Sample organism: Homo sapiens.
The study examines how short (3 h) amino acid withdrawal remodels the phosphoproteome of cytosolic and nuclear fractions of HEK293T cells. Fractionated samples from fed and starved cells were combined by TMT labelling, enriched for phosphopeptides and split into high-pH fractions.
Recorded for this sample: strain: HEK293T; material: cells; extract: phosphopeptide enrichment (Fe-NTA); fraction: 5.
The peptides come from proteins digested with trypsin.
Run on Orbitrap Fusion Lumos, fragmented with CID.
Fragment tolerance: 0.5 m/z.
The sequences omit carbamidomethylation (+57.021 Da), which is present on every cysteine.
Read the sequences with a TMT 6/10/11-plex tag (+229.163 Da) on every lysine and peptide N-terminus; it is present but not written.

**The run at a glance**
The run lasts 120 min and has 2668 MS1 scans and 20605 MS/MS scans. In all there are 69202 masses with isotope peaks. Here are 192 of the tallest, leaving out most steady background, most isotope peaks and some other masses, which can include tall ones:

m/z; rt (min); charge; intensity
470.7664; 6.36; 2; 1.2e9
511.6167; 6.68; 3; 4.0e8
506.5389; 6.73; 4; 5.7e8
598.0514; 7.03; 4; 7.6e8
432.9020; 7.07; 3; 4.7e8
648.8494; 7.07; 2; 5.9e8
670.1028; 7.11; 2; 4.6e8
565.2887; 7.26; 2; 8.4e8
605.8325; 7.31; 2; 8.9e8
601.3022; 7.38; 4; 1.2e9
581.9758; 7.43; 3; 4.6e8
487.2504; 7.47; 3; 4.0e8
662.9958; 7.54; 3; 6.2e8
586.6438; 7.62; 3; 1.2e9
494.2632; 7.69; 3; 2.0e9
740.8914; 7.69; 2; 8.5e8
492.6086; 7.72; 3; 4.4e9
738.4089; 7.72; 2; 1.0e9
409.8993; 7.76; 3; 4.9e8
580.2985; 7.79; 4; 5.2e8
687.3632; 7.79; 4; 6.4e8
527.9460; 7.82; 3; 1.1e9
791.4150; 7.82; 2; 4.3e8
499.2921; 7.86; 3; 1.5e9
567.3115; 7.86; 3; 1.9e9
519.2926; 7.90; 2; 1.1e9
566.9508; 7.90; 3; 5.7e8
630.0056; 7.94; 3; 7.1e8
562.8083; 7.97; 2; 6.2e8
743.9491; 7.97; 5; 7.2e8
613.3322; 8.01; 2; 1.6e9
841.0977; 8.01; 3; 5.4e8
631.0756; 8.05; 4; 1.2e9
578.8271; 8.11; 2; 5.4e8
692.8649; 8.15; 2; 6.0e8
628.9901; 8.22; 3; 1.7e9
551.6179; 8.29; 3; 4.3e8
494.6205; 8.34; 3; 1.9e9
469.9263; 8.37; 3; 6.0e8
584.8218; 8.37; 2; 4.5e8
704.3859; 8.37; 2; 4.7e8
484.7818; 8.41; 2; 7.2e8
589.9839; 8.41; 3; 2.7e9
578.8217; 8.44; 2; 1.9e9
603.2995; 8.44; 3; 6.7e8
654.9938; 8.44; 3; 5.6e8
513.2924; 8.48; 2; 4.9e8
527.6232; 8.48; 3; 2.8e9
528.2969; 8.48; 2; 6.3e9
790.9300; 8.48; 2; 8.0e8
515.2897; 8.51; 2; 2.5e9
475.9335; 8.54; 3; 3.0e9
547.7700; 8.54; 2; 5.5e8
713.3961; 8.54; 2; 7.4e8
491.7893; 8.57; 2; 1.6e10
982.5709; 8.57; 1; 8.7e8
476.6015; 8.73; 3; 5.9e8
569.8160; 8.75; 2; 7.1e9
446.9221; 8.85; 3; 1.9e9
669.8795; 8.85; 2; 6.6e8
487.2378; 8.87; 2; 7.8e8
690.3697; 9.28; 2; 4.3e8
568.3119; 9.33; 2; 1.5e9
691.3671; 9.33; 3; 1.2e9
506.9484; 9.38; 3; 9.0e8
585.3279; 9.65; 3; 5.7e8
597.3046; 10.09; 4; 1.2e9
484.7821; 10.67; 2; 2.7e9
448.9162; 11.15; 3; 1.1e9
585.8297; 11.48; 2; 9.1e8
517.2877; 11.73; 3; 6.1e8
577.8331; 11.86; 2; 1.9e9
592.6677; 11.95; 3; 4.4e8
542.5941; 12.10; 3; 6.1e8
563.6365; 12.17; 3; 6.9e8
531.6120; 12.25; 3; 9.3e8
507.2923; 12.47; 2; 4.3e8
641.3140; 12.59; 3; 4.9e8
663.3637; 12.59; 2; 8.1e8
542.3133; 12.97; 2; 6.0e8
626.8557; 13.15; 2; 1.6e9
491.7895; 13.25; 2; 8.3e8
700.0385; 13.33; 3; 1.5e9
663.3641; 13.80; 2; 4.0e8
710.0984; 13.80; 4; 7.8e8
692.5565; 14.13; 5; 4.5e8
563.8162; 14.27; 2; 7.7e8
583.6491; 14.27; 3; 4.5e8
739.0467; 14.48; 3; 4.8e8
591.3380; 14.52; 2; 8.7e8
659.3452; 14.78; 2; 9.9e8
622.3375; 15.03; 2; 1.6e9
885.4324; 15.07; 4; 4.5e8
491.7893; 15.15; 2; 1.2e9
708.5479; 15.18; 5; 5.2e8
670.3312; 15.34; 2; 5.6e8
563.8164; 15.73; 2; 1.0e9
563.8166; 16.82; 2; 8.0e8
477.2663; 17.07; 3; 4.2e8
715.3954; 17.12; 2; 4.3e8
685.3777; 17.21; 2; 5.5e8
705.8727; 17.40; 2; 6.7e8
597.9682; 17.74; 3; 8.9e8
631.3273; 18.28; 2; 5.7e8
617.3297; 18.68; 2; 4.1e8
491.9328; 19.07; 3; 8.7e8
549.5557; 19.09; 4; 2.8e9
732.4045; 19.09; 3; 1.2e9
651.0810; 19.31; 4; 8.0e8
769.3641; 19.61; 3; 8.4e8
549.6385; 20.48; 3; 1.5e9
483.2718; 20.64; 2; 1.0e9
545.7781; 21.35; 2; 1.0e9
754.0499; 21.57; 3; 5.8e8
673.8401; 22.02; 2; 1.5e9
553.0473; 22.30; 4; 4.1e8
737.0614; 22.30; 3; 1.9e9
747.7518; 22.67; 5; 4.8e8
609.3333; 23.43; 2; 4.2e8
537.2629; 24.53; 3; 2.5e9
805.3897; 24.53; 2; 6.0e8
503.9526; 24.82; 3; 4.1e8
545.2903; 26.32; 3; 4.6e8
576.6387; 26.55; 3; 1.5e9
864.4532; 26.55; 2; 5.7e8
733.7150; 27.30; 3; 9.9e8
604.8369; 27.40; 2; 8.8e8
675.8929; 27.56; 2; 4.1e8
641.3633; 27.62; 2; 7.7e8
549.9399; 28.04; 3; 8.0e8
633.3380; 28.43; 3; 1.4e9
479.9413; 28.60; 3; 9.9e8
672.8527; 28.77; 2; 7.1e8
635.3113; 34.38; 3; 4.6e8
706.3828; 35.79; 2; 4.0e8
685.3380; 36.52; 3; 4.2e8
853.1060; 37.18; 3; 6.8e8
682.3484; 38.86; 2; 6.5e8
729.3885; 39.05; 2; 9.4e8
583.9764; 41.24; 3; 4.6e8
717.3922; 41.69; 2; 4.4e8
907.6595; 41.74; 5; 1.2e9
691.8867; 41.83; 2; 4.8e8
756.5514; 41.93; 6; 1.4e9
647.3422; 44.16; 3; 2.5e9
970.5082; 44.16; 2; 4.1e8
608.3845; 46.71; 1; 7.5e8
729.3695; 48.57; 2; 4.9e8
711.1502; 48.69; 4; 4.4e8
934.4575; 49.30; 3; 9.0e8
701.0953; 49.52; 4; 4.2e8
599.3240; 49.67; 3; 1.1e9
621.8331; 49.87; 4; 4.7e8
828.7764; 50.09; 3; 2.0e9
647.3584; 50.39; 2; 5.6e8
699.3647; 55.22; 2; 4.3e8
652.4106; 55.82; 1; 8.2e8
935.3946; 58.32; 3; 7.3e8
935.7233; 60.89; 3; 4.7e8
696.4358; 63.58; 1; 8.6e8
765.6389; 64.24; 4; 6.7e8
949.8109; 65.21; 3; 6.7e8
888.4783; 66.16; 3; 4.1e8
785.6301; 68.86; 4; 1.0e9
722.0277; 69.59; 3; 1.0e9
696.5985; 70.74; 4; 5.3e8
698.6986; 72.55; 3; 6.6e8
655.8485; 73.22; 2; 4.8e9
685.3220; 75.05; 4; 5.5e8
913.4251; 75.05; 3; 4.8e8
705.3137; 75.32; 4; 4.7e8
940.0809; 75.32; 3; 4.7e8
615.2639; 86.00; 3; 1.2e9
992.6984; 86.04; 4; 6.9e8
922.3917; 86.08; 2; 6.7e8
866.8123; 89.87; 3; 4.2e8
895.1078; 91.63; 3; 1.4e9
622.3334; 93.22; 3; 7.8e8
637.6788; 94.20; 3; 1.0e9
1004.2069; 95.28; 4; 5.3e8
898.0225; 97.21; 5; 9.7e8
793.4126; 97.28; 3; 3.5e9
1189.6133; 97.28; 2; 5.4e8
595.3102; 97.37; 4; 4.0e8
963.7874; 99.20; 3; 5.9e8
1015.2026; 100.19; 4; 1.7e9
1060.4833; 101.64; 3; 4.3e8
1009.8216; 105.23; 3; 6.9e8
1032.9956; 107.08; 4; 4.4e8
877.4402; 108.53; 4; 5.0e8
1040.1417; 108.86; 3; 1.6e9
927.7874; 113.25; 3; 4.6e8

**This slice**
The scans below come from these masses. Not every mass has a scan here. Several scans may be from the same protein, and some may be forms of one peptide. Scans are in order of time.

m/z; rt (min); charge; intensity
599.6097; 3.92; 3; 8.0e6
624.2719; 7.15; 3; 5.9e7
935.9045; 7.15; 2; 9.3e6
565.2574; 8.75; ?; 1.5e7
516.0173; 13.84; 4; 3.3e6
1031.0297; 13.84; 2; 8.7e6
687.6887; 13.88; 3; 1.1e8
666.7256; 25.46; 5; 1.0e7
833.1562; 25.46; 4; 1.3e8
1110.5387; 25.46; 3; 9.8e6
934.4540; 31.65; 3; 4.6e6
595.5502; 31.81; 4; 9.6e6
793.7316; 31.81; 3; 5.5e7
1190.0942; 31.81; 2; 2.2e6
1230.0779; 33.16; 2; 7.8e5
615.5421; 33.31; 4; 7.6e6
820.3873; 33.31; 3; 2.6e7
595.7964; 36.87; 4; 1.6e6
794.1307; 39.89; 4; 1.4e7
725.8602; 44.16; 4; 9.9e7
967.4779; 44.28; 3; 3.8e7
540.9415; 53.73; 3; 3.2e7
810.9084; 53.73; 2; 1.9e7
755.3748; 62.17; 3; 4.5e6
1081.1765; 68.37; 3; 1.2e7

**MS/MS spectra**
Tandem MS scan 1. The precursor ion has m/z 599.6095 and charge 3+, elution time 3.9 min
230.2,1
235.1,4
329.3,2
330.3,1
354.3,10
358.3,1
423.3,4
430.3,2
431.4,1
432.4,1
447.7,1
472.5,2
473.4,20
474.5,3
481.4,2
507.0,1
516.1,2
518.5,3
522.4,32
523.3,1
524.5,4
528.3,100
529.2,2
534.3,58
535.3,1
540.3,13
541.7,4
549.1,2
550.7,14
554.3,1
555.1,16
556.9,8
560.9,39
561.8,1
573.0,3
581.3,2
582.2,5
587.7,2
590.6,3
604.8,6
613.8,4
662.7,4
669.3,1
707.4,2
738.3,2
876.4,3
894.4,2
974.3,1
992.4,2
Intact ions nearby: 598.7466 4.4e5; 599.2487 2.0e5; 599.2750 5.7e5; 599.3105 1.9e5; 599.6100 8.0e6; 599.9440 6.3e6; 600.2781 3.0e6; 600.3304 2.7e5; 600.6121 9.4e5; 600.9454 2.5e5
Peptide call: QSHSS[+79.9663]SS[+79.9663]PHPK (0.65); or QSHSS[+79.9663]S[+79.9663]SPHPK (0.10); or QSHS[+79.9663]SSS[+79.9663]PHPK (0.05); or QSHSSS[+79.9663]S[+79.9663]PHPK (0.05); or other (0.15)
These differ only in where the modification sits.
Protein: Serine/arginine repetitive matrix protein 2 (SRRM2, Q9UQ35)
Annotation for the leading candidate:
473.4	y2
354.3	y4(2+)
582.2	b3
613.8	b9-98(2+)
474.5	y2+i
992.4	b7-98
481.4	y6(2+)
516.1	y7-98(2+)
738.3	b5-98

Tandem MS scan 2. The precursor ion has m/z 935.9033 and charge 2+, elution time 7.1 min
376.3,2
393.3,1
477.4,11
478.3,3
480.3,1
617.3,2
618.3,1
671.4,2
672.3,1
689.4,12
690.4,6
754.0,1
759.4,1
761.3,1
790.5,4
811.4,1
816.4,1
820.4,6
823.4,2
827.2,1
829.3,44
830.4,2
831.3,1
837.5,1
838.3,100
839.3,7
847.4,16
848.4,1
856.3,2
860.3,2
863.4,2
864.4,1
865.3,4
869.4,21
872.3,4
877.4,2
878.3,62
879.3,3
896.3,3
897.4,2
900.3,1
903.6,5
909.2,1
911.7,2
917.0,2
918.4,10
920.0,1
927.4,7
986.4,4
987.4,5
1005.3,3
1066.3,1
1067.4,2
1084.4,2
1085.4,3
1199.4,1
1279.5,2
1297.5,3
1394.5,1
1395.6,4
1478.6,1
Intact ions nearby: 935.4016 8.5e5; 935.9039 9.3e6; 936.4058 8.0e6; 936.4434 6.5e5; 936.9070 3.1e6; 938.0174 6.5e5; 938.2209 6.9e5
Peptide call: YSHSGSS[+79.9663]S[+79.9663]PDTK (0.95)
Protein: Serine/arginine repetitive matrix protein 2 (SRRM2, Q9UQ35)
Annotation:
838.3	y5-18
689.4	y4
477.4	y2
839.3	y5-18+i
690.4	y4+i
820.4	a6
987.4	a7
1005.3	y6-18
478.3	y2+i
856.3	y5
1084.4	b8-98

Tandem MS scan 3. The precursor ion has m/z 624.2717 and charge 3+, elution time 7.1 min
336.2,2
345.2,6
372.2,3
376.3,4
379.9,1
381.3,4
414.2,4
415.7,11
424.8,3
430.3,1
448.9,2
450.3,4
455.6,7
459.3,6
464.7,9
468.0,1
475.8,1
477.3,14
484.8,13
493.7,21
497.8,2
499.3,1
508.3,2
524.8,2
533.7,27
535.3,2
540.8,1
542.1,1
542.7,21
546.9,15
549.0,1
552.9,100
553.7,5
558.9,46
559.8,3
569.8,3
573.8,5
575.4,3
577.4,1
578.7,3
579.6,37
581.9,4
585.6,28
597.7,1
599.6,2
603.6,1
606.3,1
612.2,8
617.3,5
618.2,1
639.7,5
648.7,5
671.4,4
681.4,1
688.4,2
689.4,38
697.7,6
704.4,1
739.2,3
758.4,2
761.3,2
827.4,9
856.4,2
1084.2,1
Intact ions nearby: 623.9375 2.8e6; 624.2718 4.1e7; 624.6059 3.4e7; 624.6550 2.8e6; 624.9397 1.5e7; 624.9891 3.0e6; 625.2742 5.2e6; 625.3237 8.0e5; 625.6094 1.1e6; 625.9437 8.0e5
Peptide call: YSHSGS[+79.9663]SS[+79.9663]PDTK (0.80); or YSHSGSS[+79.9663]S[+79.9663]PDTK (0.05); or YSHS[+79.9663]GSSS[+79.9663]PDTK (0.05)
These differ only in where the modification sits.
Protein: Serine/arginine repetitive matrix protein 2 (SRRM2, Q9UQ35)
Annotation for the leading candidate:
689.4	y4
493.7	y11(3+)
542.7	b8-98(2+)
546.9	y7-18(2+)
477.3	y2
415.7	b6-98(2+)
464.7	b6(2+) or y10(3+)
697.7	b10(2+)
345.2	y4(2+)
617.3	b3
648.7	b10-98(2+)
671.4	y4-18
381.3	b5(2+)
376.3	y1
578.7	y9-98(2+)
758.4	y5-98
761.3	b5
618.2	b3+i

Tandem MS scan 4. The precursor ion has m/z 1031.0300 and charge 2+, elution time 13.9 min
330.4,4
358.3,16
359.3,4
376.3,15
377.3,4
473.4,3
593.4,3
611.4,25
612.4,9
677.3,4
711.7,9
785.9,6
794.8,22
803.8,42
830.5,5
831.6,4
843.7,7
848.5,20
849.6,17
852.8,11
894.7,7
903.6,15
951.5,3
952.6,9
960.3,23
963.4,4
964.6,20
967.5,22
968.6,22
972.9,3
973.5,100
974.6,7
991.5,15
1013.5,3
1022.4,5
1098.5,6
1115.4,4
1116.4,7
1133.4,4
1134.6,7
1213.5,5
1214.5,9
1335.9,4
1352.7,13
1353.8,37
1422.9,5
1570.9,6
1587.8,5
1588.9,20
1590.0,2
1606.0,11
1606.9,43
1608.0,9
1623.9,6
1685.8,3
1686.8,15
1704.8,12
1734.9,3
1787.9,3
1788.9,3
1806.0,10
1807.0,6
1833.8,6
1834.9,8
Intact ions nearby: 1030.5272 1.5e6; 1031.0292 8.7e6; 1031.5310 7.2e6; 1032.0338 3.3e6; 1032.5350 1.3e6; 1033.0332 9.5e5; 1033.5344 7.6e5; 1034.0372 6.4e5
Peptide call: QPSS[+79.9663]PYEDKDK (0.90); or QPS[+79.9663]SPYEDKDK (0.05)
These differ only in where the modification sits.
Protein: Serine/arginine repetitive matrix protein 2 (SRRM2, Q9UQ35)
Annotation for the leading candidate:
1606.9	y9
803.8	y9(2+) or y10-98(2+)
611.4	b4-98
794.8	b10-98(2+) or y9-18(2+)
848.5	y3
1588.9	y9-18
358.3	b1
376.3	y1
1686.8	y10-17
1352.7	y7
852.8	y10(2+)
1606.0	y10-98
1608.0	y9+i
612.4	b4-98+i
711.7	y8-98(2+)
952.6	b6-17
1098.5	b7
1570.9	b9
1213.5	b8
830.5	y3-18
1587.8	b10-98
1335.9	y7-17
330.4	a1
963.4	y4
1115.4	b8-98
377.3	y1+i
473.4	y2-18
951.5	b6-18
1590.0	y9-18+i

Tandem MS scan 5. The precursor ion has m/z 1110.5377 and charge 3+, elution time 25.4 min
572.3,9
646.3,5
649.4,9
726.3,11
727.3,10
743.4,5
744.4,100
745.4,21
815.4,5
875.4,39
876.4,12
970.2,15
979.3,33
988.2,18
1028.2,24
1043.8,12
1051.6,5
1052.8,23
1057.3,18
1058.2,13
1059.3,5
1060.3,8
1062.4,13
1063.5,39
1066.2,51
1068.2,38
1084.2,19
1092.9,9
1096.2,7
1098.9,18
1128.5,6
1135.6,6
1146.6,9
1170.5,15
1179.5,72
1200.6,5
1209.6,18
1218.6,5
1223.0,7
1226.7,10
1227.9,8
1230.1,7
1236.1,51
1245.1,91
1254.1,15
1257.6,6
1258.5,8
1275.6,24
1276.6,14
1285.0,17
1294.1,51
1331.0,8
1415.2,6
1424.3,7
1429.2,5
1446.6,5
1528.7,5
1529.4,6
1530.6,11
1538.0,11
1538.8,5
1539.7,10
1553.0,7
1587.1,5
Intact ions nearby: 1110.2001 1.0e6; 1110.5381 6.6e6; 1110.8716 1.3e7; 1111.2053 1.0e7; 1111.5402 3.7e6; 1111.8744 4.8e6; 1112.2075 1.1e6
Peptide call: RGEGDAPFSEPGTTSTQRPSS[+79.9663]PETATK (0.90); or RGEGDAPFSEPGTTSTQRPS[+79.9663]SPETATK (0.05)
These differ only in where the modification sits.
Protein: Serine/arginine repetitive matrix protein 2 (SRRM2, Q9UQ35)
Annotation for the leading candidate:
744.4	b5
1179.5	b21-98(2+)
1294.1	y22(2+)
875.4	y6
979.3	y16(2+) or y17-98(2+)
1028.2	y17(2+)
1275.6	b10
1052.8	b18(2+)
745.4	b5+i
1209.6	y20(2+) or y9-17
876.4	y6+i
726.3	b5-18
1530.6	b13
1226.7	y9
572.3	b3
649.4	y4
1146.6	b9
1135.6	b20-18(2+)
1257.6	b10-18
1200.6	y20-18(2+)
815.4	b6
1429.2	b26-98(2+)

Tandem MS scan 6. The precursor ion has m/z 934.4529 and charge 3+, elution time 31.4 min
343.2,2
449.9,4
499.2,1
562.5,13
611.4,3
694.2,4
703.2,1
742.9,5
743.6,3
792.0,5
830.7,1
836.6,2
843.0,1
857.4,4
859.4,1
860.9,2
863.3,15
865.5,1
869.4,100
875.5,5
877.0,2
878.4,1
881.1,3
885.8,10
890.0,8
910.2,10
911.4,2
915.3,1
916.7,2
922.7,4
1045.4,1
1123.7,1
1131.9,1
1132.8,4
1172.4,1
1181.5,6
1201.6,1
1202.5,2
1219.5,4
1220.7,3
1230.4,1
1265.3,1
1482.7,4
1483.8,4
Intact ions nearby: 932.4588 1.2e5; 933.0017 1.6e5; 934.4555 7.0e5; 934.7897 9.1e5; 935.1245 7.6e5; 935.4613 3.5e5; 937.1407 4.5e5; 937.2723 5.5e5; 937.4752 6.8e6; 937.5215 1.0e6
Peptide call: LPQSSSSESSPPS[+79.9663]PQPTKVS[+79.9663]R (0.65); or LPQSSSSESSPPS[+79.9663]PQPT[+79.9663]KVSR (0.30)
These differ only in where the modification sits.
Protein: Serine/arginine repetitive matrix protein 2 (SRRM2, Q9UQ35)
Annotation for the leading candidate:
562.5	y8-98(2+)
792.0	y11(2+)
1219.5	b10
449.9	y6-98(2+)
1483.8	b13-98+i
1482.7	b13-98
611.4	y8(2+)
1220.7	b10+i

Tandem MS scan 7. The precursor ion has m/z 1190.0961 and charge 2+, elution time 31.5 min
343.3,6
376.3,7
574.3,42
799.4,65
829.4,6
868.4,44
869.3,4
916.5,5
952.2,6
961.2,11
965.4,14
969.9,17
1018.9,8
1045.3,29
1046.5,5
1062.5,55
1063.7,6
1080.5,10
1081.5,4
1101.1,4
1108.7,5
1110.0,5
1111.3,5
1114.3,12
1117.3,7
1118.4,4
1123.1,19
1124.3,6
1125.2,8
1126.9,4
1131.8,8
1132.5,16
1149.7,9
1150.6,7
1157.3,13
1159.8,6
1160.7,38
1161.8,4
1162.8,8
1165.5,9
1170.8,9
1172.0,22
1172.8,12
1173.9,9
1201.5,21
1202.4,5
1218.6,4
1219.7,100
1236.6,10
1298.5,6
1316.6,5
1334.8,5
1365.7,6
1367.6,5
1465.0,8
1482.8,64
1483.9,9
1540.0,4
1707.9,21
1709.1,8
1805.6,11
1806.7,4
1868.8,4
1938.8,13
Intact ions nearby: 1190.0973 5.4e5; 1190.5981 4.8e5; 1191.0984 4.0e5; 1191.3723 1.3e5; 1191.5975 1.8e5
Peptide call: LPQSSSSESSPPS[+79.9663]PQPTK (0.99)
Protein: Serine/arginine repetitive matrix protein 2 (SRRM2, Q9UQ35)
Annotation:
1219.7	b10
799.4	y5
1482.8	b13-98
1062.5	y8-98
868.4	y6-98
574.3	y3
1160.7	y8
1045.3	b8
1707.9	b15-98
1201.5	b10-18
969.9	y17-98(2+)
1132.5	b9
965.4	y7-98
1938.8	y17-98
1114.3	b9-18
1805.6	b15
1236.6	y10-98
1149.7	y9-98
1483.9	b13-98+i
1018.9	y17(2+)
1150.6	y9-98+i
376.3	y1
1298.5	b11-18
829.4	b6
343.3	b1
1365.7	y11-98
916.5	b7
1334.8	y10
1806.7	b15+i
1540.0	y13-98
1161.8	y8+i
869.3	y6-98+i

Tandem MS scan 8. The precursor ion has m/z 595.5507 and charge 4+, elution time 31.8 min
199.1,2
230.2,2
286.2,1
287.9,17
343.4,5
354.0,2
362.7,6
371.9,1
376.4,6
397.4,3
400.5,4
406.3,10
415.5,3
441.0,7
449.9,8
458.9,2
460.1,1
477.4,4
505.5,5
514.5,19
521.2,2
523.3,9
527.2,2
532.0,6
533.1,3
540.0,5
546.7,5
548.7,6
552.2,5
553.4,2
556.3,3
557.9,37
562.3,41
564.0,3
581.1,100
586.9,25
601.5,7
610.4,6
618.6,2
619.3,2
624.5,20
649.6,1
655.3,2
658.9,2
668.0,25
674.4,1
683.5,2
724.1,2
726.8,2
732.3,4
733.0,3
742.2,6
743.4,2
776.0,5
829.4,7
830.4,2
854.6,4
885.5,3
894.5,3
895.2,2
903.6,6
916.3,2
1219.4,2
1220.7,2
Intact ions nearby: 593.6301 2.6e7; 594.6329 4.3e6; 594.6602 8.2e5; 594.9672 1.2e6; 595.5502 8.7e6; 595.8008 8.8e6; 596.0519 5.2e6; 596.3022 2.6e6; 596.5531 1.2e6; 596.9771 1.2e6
Peptide call: LPQSSSSESSPPS[+79.9663]PQPTK (0.98)
Protein: Serine/arginine repetitive matrix protein 2 (SRRM2, Q9UQ35)
Annotation:
581.1	y8(2+)
557.9	b9-18(2+)
668.0	y10(2+)
624.5	y9(2+)
287.9	y3(2+)
406.3	b6-18(2+)
523.3	b8(2+) or y7-18(2+)
449.9	b7-18(2+)
829.4	b6
610.4	b10(2+)
776.0	y12(2+)
732.3	y11(2+)
477.4	y2
894.5	b15-18(2+)
556.3	y3-18
655.3	b4
830.4	b6+i

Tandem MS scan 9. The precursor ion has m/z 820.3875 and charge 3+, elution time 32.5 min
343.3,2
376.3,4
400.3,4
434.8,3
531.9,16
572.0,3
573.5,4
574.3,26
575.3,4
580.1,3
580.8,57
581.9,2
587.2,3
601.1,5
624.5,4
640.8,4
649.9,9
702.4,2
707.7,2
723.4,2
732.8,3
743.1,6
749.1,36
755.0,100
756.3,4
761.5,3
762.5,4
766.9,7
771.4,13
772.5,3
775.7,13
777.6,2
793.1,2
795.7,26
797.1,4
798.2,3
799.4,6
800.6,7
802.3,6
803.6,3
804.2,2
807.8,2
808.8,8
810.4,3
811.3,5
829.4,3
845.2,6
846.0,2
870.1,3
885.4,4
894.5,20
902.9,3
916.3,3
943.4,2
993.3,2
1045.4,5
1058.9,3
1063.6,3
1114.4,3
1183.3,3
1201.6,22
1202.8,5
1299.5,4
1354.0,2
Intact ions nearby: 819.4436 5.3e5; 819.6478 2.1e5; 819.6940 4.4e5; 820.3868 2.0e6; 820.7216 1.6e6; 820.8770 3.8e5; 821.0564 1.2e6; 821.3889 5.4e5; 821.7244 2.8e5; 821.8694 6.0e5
Relative to scan 7, this peptide measures about 79.96 Da heavier. Recurring here: scan 7's b1, b6, y1, y3 and y5. Shifted by that mass, divided by the ion's charge: scan 7's b10 to 1299.5, y17(2+) to 1058.9.
Peptide call: LPQSSSSES[+79.9663]SPPS[+79.9663]PQPTK (0.85); or LPQSSSSESS[+79.9663]PPS[+79.9663]PQPTK (0.10)
These differ only in where the modification sits.
Protein: Serine/arginine repetitive matrix protein 2 (SRRM2, Q9UQ35)
Annotation for the leading candidate:
580.8	y8(2+)
574.3	y3
1201.6	b10-98
894.5	b15-98(2+) or y14-17(2+)
531.9	y8-98(2+)
649.9	b11-98(2+)
766.9	y12-98(2+)
799.4	y5
1202.8	b10-98+i
376.3	y1
624.5	y9(2+)
1299.5	b10
1058.9	y17(2+)
434.8	y6-98(2+)
810.4	y13-98(2+)
1114.4	b9-98
902.9	y14(2+)
1063.6	y7
829.4	b6
723.4	y11-98(2+)
702.4	y4
343.3	b1

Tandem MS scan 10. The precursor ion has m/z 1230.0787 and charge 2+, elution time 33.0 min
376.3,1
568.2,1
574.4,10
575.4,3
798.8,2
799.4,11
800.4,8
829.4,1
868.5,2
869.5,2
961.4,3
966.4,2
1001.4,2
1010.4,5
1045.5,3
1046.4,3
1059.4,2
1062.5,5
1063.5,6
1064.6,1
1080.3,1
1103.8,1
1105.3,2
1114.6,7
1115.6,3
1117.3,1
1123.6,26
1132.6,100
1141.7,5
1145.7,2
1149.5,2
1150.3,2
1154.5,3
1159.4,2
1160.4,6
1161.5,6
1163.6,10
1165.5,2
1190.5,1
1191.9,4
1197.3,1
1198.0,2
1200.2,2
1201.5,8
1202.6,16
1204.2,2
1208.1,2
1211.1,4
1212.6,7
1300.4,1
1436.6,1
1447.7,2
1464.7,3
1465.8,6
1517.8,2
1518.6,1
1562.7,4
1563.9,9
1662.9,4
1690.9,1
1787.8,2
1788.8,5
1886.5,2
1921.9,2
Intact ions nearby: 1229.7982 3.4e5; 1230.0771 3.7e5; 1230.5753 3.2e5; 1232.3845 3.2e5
The same neutral mass as scan 9, at another charge and at about the same time. Shared peaks include scan 9's y1, y3, y5 and y7.
Peptide call: LPQSSSSES[+79.9663]SPPS[+79.9663]PQPTK (0.55); or LPQSSSSESS[+79.9663]PPS[+79.9663]PQPTK (0.25); or LPQSSSS[+79.9663]ESSPPS[+79.9663]PQPTK (0.15)
These differ only in where the modification sits.
Protein: Serine/arginine repetitive matrix protein 2 (SRRM2, Q9UQ35)
Annotation for the leading candidate:
799.4	y5
574.4	y3
1201.5	b10-98
1114.6	b9-98
1212.6	b9
1063.5	y7
1562.7	b13-98
961.4	y16-98(2+)
1115.6	b9-98+i
868.5	y6-98
966.4	y6
869.5	y6-98+i
1921.9	y16-98
1064.6	y7+i
376.3	y1

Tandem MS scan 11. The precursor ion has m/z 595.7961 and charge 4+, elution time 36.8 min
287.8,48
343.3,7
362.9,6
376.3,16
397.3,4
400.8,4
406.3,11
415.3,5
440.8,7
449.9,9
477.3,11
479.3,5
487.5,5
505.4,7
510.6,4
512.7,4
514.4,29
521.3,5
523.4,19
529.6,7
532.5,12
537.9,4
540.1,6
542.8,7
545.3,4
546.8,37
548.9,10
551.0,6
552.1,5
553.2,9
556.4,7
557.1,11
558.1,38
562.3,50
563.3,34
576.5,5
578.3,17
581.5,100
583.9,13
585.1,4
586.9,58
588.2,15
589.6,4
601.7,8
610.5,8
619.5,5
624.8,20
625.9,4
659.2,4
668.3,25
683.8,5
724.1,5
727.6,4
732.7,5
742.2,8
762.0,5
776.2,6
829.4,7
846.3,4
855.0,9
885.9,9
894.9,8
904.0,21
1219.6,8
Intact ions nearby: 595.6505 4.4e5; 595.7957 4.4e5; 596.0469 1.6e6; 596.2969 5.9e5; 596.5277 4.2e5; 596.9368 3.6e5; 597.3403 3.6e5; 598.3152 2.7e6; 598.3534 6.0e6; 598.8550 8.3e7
Relative to scan 7, this peptide measures about 0.98 Da heavier. Shared peaks include that scan's b1, b6, b10 and y1.
Peptide call: LPQSSSSESSPPS[+79.9663]PQ[+0.9840]PTK (0.90)
Protein: Serine/arginine repetitive matrix protein 2 (SRRM2, Q9UQ35)
Annotation:
581.5	y8(2+)
287.8	y3(2+)
558.1	b9-18(2+)
668.3	y10(2+)
624.8	y9(2+)
523.4	b8(2+)
376.3	y1
532.5	y8-98(2+)
477.3	y2
855.0	b15-98(2+) or y14-17(2+)
1219.6	b10
894.9	b15-18(2+)
742.2	b13-98(2+)
610.5	b10(2+)
343.3	b1
556.4	y3-18
829.4	b6
619.5	y10-98(2+)
683.8	y11-98(2+)
400.8	y5(2+)
727.6	y12-98(2+)

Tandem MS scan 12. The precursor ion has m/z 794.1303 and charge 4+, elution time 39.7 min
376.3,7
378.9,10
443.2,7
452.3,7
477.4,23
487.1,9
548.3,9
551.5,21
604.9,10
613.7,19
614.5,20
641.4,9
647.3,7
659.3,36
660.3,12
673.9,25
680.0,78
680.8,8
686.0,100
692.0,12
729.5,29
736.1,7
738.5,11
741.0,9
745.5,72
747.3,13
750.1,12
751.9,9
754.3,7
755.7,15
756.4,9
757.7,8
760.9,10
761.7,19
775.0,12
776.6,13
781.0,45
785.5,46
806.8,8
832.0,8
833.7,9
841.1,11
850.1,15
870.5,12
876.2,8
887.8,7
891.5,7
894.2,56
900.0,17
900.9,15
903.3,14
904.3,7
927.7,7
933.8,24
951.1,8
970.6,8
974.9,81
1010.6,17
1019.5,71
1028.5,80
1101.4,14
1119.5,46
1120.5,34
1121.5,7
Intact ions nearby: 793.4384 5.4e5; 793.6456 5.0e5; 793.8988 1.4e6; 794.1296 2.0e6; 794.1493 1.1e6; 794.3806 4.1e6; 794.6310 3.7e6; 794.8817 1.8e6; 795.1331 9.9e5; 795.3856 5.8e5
Compared with scan 5, this peptide measures about 156.10 Da lighter. Shared peaks include that scan's y17(2+). Shifted by that mass, divided by the ion's charge: scan 5's b6 to 659.3 (b5 here), b10 to 1119.5 (b9 here), b18(2+) to 974.9 (b17(2+) here).
Peptide call: GEGDAPFSEPGTTSTQRPSSPET[+79.9663]ATK (0.65); or GEGDAPFSEPGTTSTQRPSS[+79.9663]PETATK (0.25)
These differ only in where the modification sits.
Protein: Serine/arginine repetitive matrix protein 2 (SRRM2, Q9UQ35)
Annotation for the leading candidate:
686.0	y17(3+)
974.9	b17(2+)
1028.5	y17(2+)
1119.5	b9
659.3	b5
1120.5	b9+i
729.5	y4 or b13-18(2+)
477.4	y2
850.1	y13(2+)
903.3	b7
692.0	y10(2+)
660.3	b5+i
738.5	b13(2+) or b6-18
548.3	y3
641.4	b5-18
756.4	b6
951.1	y15(2+)
891.5	y14-18(2+)
904.3	b7+i
452.3	b7(2+)
376.3	y1

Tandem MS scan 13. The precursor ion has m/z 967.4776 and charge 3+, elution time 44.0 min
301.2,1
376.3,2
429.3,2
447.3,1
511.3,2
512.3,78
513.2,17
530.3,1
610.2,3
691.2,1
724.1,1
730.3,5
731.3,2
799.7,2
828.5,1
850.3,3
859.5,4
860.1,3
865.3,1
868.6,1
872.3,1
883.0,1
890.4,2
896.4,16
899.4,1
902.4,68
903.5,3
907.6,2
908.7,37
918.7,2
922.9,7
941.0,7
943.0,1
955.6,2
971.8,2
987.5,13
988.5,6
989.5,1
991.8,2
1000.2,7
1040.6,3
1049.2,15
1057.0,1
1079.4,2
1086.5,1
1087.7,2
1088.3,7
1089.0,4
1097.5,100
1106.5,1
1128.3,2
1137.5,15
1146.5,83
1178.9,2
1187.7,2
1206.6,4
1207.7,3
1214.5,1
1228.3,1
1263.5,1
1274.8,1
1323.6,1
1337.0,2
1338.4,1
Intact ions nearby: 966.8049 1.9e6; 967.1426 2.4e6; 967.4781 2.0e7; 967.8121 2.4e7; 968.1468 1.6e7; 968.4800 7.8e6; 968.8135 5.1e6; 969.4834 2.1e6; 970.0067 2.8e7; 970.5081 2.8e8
Peptide call: AQT[+79.9663]PPGPSLSGSKS[+79.9663]PCPQEK (0.40); or AQTPPGPS[+79.9663]LSGSKS[+79.9663]PCPQEK (0.25); or AQTPPGPSLS[+79.9663]GSKS[+79.9663]PCPQEK (0.15); or other (0.20)
These differ only in where the modification sits.
Protein: Serine/arginine repetitive matrix protein 2 (SRRM2, Q9UQ35)
Annotation for the leading candidate:
1097.5	y16(2+)
1146.5	y17(2+)
512.3	b3-98
908.7	b14-98(2+)
513.2	b3-98+i
1049.2	y15(2+)
987.5	y6
1000.2	y15-98(2+)
922.9	y13-98(2+)
988.5	y6+i
730.3	y4
610.2	b3
890.4	y5
429.3	b2
376.3	y1
731.3	y4+i

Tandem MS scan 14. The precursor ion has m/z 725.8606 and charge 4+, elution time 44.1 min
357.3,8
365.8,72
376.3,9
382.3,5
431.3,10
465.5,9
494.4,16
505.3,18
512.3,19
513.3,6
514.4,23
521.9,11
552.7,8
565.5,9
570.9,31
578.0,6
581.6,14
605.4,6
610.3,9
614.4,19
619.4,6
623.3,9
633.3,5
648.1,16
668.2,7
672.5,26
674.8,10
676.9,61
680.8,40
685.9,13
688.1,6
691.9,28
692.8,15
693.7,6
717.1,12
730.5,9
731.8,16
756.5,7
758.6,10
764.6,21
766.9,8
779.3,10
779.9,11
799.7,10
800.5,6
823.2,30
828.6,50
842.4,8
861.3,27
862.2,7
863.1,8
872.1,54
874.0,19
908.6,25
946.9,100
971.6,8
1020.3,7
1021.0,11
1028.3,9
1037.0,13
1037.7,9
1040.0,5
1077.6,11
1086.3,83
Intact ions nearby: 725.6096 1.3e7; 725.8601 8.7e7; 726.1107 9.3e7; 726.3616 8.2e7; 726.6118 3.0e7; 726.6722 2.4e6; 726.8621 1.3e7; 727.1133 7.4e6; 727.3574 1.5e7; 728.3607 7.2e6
Peptide call: AQT[+79.9663]PPGPSLSGSKS[+79.9663]PCPQEK (0.90)
Protein: Serine/arginine repetitive matrix protein 2 (SRRM2, Q9UQ35)
Annotation:
1086.3	b16(2+)
365.8	y4(2+)
872.1	y11(2+)
828.6	y10(2+)
680.8	y14(3+)
823.2	y11-98(2+)
861.3	b6
908.6	b14-98(2+)
764.6	y17(3+)
614.4	b10-18(2+)
874.0	b13(2+)
512.3	b3-98
505.3	y2
494.4	y6(2+)
1037.0	b16-98(2+)
1021.0	y14(2+)
376.3	y1
623.3	b10(2+)
610.3	b3
730.5	y4
552.7	y10(3+)
863.1	y11-18(2+)
862.2	b6+i
756.5	y8(2+)
578.0	y7(2+)
619.4	y12(3+)
513.3	b3-98+i
633.3	y3

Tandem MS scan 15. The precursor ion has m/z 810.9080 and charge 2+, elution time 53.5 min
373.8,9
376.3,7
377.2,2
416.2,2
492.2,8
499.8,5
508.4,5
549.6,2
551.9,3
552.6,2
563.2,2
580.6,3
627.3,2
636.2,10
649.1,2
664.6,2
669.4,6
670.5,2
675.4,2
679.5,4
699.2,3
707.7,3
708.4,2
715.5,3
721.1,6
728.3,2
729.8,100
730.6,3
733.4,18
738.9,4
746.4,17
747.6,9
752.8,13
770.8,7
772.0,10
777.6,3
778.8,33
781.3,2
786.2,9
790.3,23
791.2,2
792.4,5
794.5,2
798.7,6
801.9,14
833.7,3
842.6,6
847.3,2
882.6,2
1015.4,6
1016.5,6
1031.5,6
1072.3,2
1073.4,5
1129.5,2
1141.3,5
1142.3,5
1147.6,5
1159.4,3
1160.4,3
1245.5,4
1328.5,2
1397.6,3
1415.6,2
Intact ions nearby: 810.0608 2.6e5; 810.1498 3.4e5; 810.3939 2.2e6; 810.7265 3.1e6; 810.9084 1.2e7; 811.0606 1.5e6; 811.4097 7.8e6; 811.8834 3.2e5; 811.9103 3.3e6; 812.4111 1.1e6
Peptide call: GEFSAS[+79.9663]PM[+15.9949]LK (0.95)
Protein: Serine/arginine repetitive matrix protein 2 (SRRM2, Q9UQ35)
Annotation:
790.3	b6-98
733.4	y4
801.9	p-18(2+)
636.2	y3
376.3	y1
721.1	b5
1147.6	b9-98
1245.5	b9
416.2	b2
377.2	y1+i
791.2	b6-98+i

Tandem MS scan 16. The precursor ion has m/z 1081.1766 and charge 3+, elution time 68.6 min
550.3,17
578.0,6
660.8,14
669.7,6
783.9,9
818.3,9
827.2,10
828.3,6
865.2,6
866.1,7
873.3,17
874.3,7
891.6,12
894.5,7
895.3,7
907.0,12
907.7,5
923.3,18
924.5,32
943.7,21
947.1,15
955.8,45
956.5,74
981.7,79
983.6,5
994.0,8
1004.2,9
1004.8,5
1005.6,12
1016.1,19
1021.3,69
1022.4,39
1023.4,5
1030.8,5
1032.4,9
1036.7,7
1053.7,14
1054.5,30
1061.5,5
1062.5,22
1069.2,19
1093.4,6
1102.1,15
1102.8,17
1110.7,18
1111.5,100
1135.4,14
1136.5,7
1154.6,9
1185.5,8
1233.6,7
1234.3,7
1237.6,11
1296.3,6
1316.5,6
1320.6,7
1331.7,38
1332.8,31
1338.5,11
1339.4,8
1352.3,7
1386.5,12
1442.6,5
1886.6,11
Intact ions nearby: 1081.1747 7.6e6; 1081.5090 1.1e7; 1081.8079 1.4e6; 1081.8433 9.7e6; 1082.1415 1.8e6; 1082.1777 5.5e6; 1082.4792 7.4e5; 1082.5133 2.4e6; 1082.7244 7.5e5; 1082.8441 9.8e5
Peptide call: HGGS[+79.9663]PQPLATTPLSQEPVNPPSEAS[+79.9663]PTR (0.80); or HGGS[+79.9663]PQPLATTPLSQEPVNPPS[+79.9663]EASPTR (0.10); or HGGS[+79.9663]PQPLATTPLSQEPVNPPSEASPT[+79.9663]R (0.10)
These differ only in where the modification sits.
Protein: Serine/arginine repetitive matrix protein 2 (SRRM2, Q9UQ35)
Annotation for the leading candidate:
1111.5	b19(2+)
1021.3	y9
955.8	b17-98(2+) or b16(2+)
1022.4	y9+i
1331.7	y12
924.5	y8
1332.8	y12+i
1062.5	b19-98(2+)
943.7	y17(2+)
923.3	y9-98
1110.7	b20-98(2+)
550.3	b4-98
873.3	b6
947.1	b16-18(2+)
1102.1	b19-18(2+)
1053.7	b18(2+)
1135.4	y10
891.6	b15(2+)
907.0	b16-98(2+)
1386.5	b25-98(2+)
1237.6	b10-18
1338.5	b11-18
827.2	y7
783.9	b13(2+)
818.3	b14-18(2+)
1154.6	b9
1185.5	y22(2+)
994.0	y18(2+)
1339.4	b11-18+i
1234.3	y11
874.3	b6+i
1233.6	y12-98
894.5	y17-98(2+)
828.3	y7+i
578.0	b9(2+)
1442.6	y13-18

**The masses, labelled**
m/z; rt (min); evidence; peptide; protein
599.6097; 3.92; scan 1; QSHSS[+79.9663]SS[+79.9663]PHPK (site uncertain); SRRM2
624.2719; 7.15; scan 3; YSHSGS[+79.9663]SS[+79.9663]PDTK (site uncertain); SRRM2
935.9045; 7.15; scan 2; YSHSGSS[+79.9663]S[+79.9663]PDTK; SRRM2
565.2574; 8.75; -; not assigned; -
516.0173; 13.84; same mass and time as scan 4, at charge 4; QPSS[+79.9663]PYEDKDK (site uncertain); SRRM2
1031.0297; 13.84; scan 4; QPSS[+79.9663]PYEDKDK (site uncertain); SRRM2
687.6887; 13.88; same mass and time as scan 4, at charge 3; QPSS[+79.9663]PYEDKDK (site uncertain); SRRM2
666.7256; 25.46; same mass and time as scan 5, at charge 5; RGEGDAPFSEPGTTSTQRPSS[+79.9663]PETATK (site uncertain); SRRM2
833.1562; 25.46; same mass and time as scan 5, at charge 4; RGEGDAPFSEPGTTSTQRPSS[+79.9663]PETATK (site uncertain); SRRM2
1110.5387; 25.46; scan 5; RGEGDAPFSEPGTTSTQRPSS[+79.9663]PETATK (site uncertain); SRRM2
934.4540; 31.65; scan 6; LPQSSSSESSPPS[+79.9663]PQPTKVS[+79.9663]R (site uncertain); SRRM2
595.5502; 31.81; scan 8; LPQSSSSESSPPS[+79.9663]PQPTK; SRRM2
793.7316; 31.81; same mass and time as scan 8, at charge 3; LPQSSSSESSPPS[+79.9663]PQPTK; SRRM2
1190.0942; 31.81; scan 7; LPQSSSSESSPPS[+79.9663]PQPTK; SRRM2
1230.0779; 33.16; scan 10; LPQSSSSES[+79.9663]SPPS[+79.9663]PQPTK (site uncertain); SRRM2
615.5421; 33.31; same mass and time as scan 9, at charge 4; LPQSSSSES[+79.9663]SPPS[+79.9663]PQPTK (site uncertain); SRRM2
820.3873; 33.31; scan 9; LPQSSSSES[+79.9663]SPPS[+79.9663]PQPTK (site uncertain); SRRM2
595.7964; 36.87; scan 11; LPQSSSSESSPPS[+79.9663]PQ[+0.9840]PTK; SRRM2
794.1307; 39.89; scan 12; GEGDAPFSEPGTTSTQRPSSPET[+79.9663]ATK (site uncertain); SRRM2
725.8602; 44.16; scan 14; AQT[+79.9663]PPGPSLSGSKS[+79.9663]PCPQEK; SRRM2
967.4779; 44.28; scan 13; AQT[+79.9663]PPGPSLSGSKS[+79.9663]PCPQEK (site uncertain); SRRM2
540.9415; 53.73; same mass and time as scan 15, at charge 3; GEFSAS[+79.9663]PM[+15.9949]LK; SRRM2
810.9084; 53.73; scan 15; GEFSAS[+79.9663]PM[+15.9949]LK; SRRM2
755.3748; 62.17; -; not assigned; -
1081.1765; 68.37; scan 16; HGGS[+79.9663]PQPLATTPLSQEPVNPPSEAS[+79.9663]PTR (site uncertain); SRRM2

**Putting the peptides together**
- Scans 1, 2, 3, 4, 5, 6, 7, 8, 9, 10, 11, 12, 13, 14, 15 and 16: 10 peptides of Serine/arginine repetitive matrix protein 2 (SRRM2, Q9UQ35). These scans cover residues 303-340, 374-401, 412-432, 833-843, 967-978, 1001-1020 and 1119-1128 of its 2752 residues.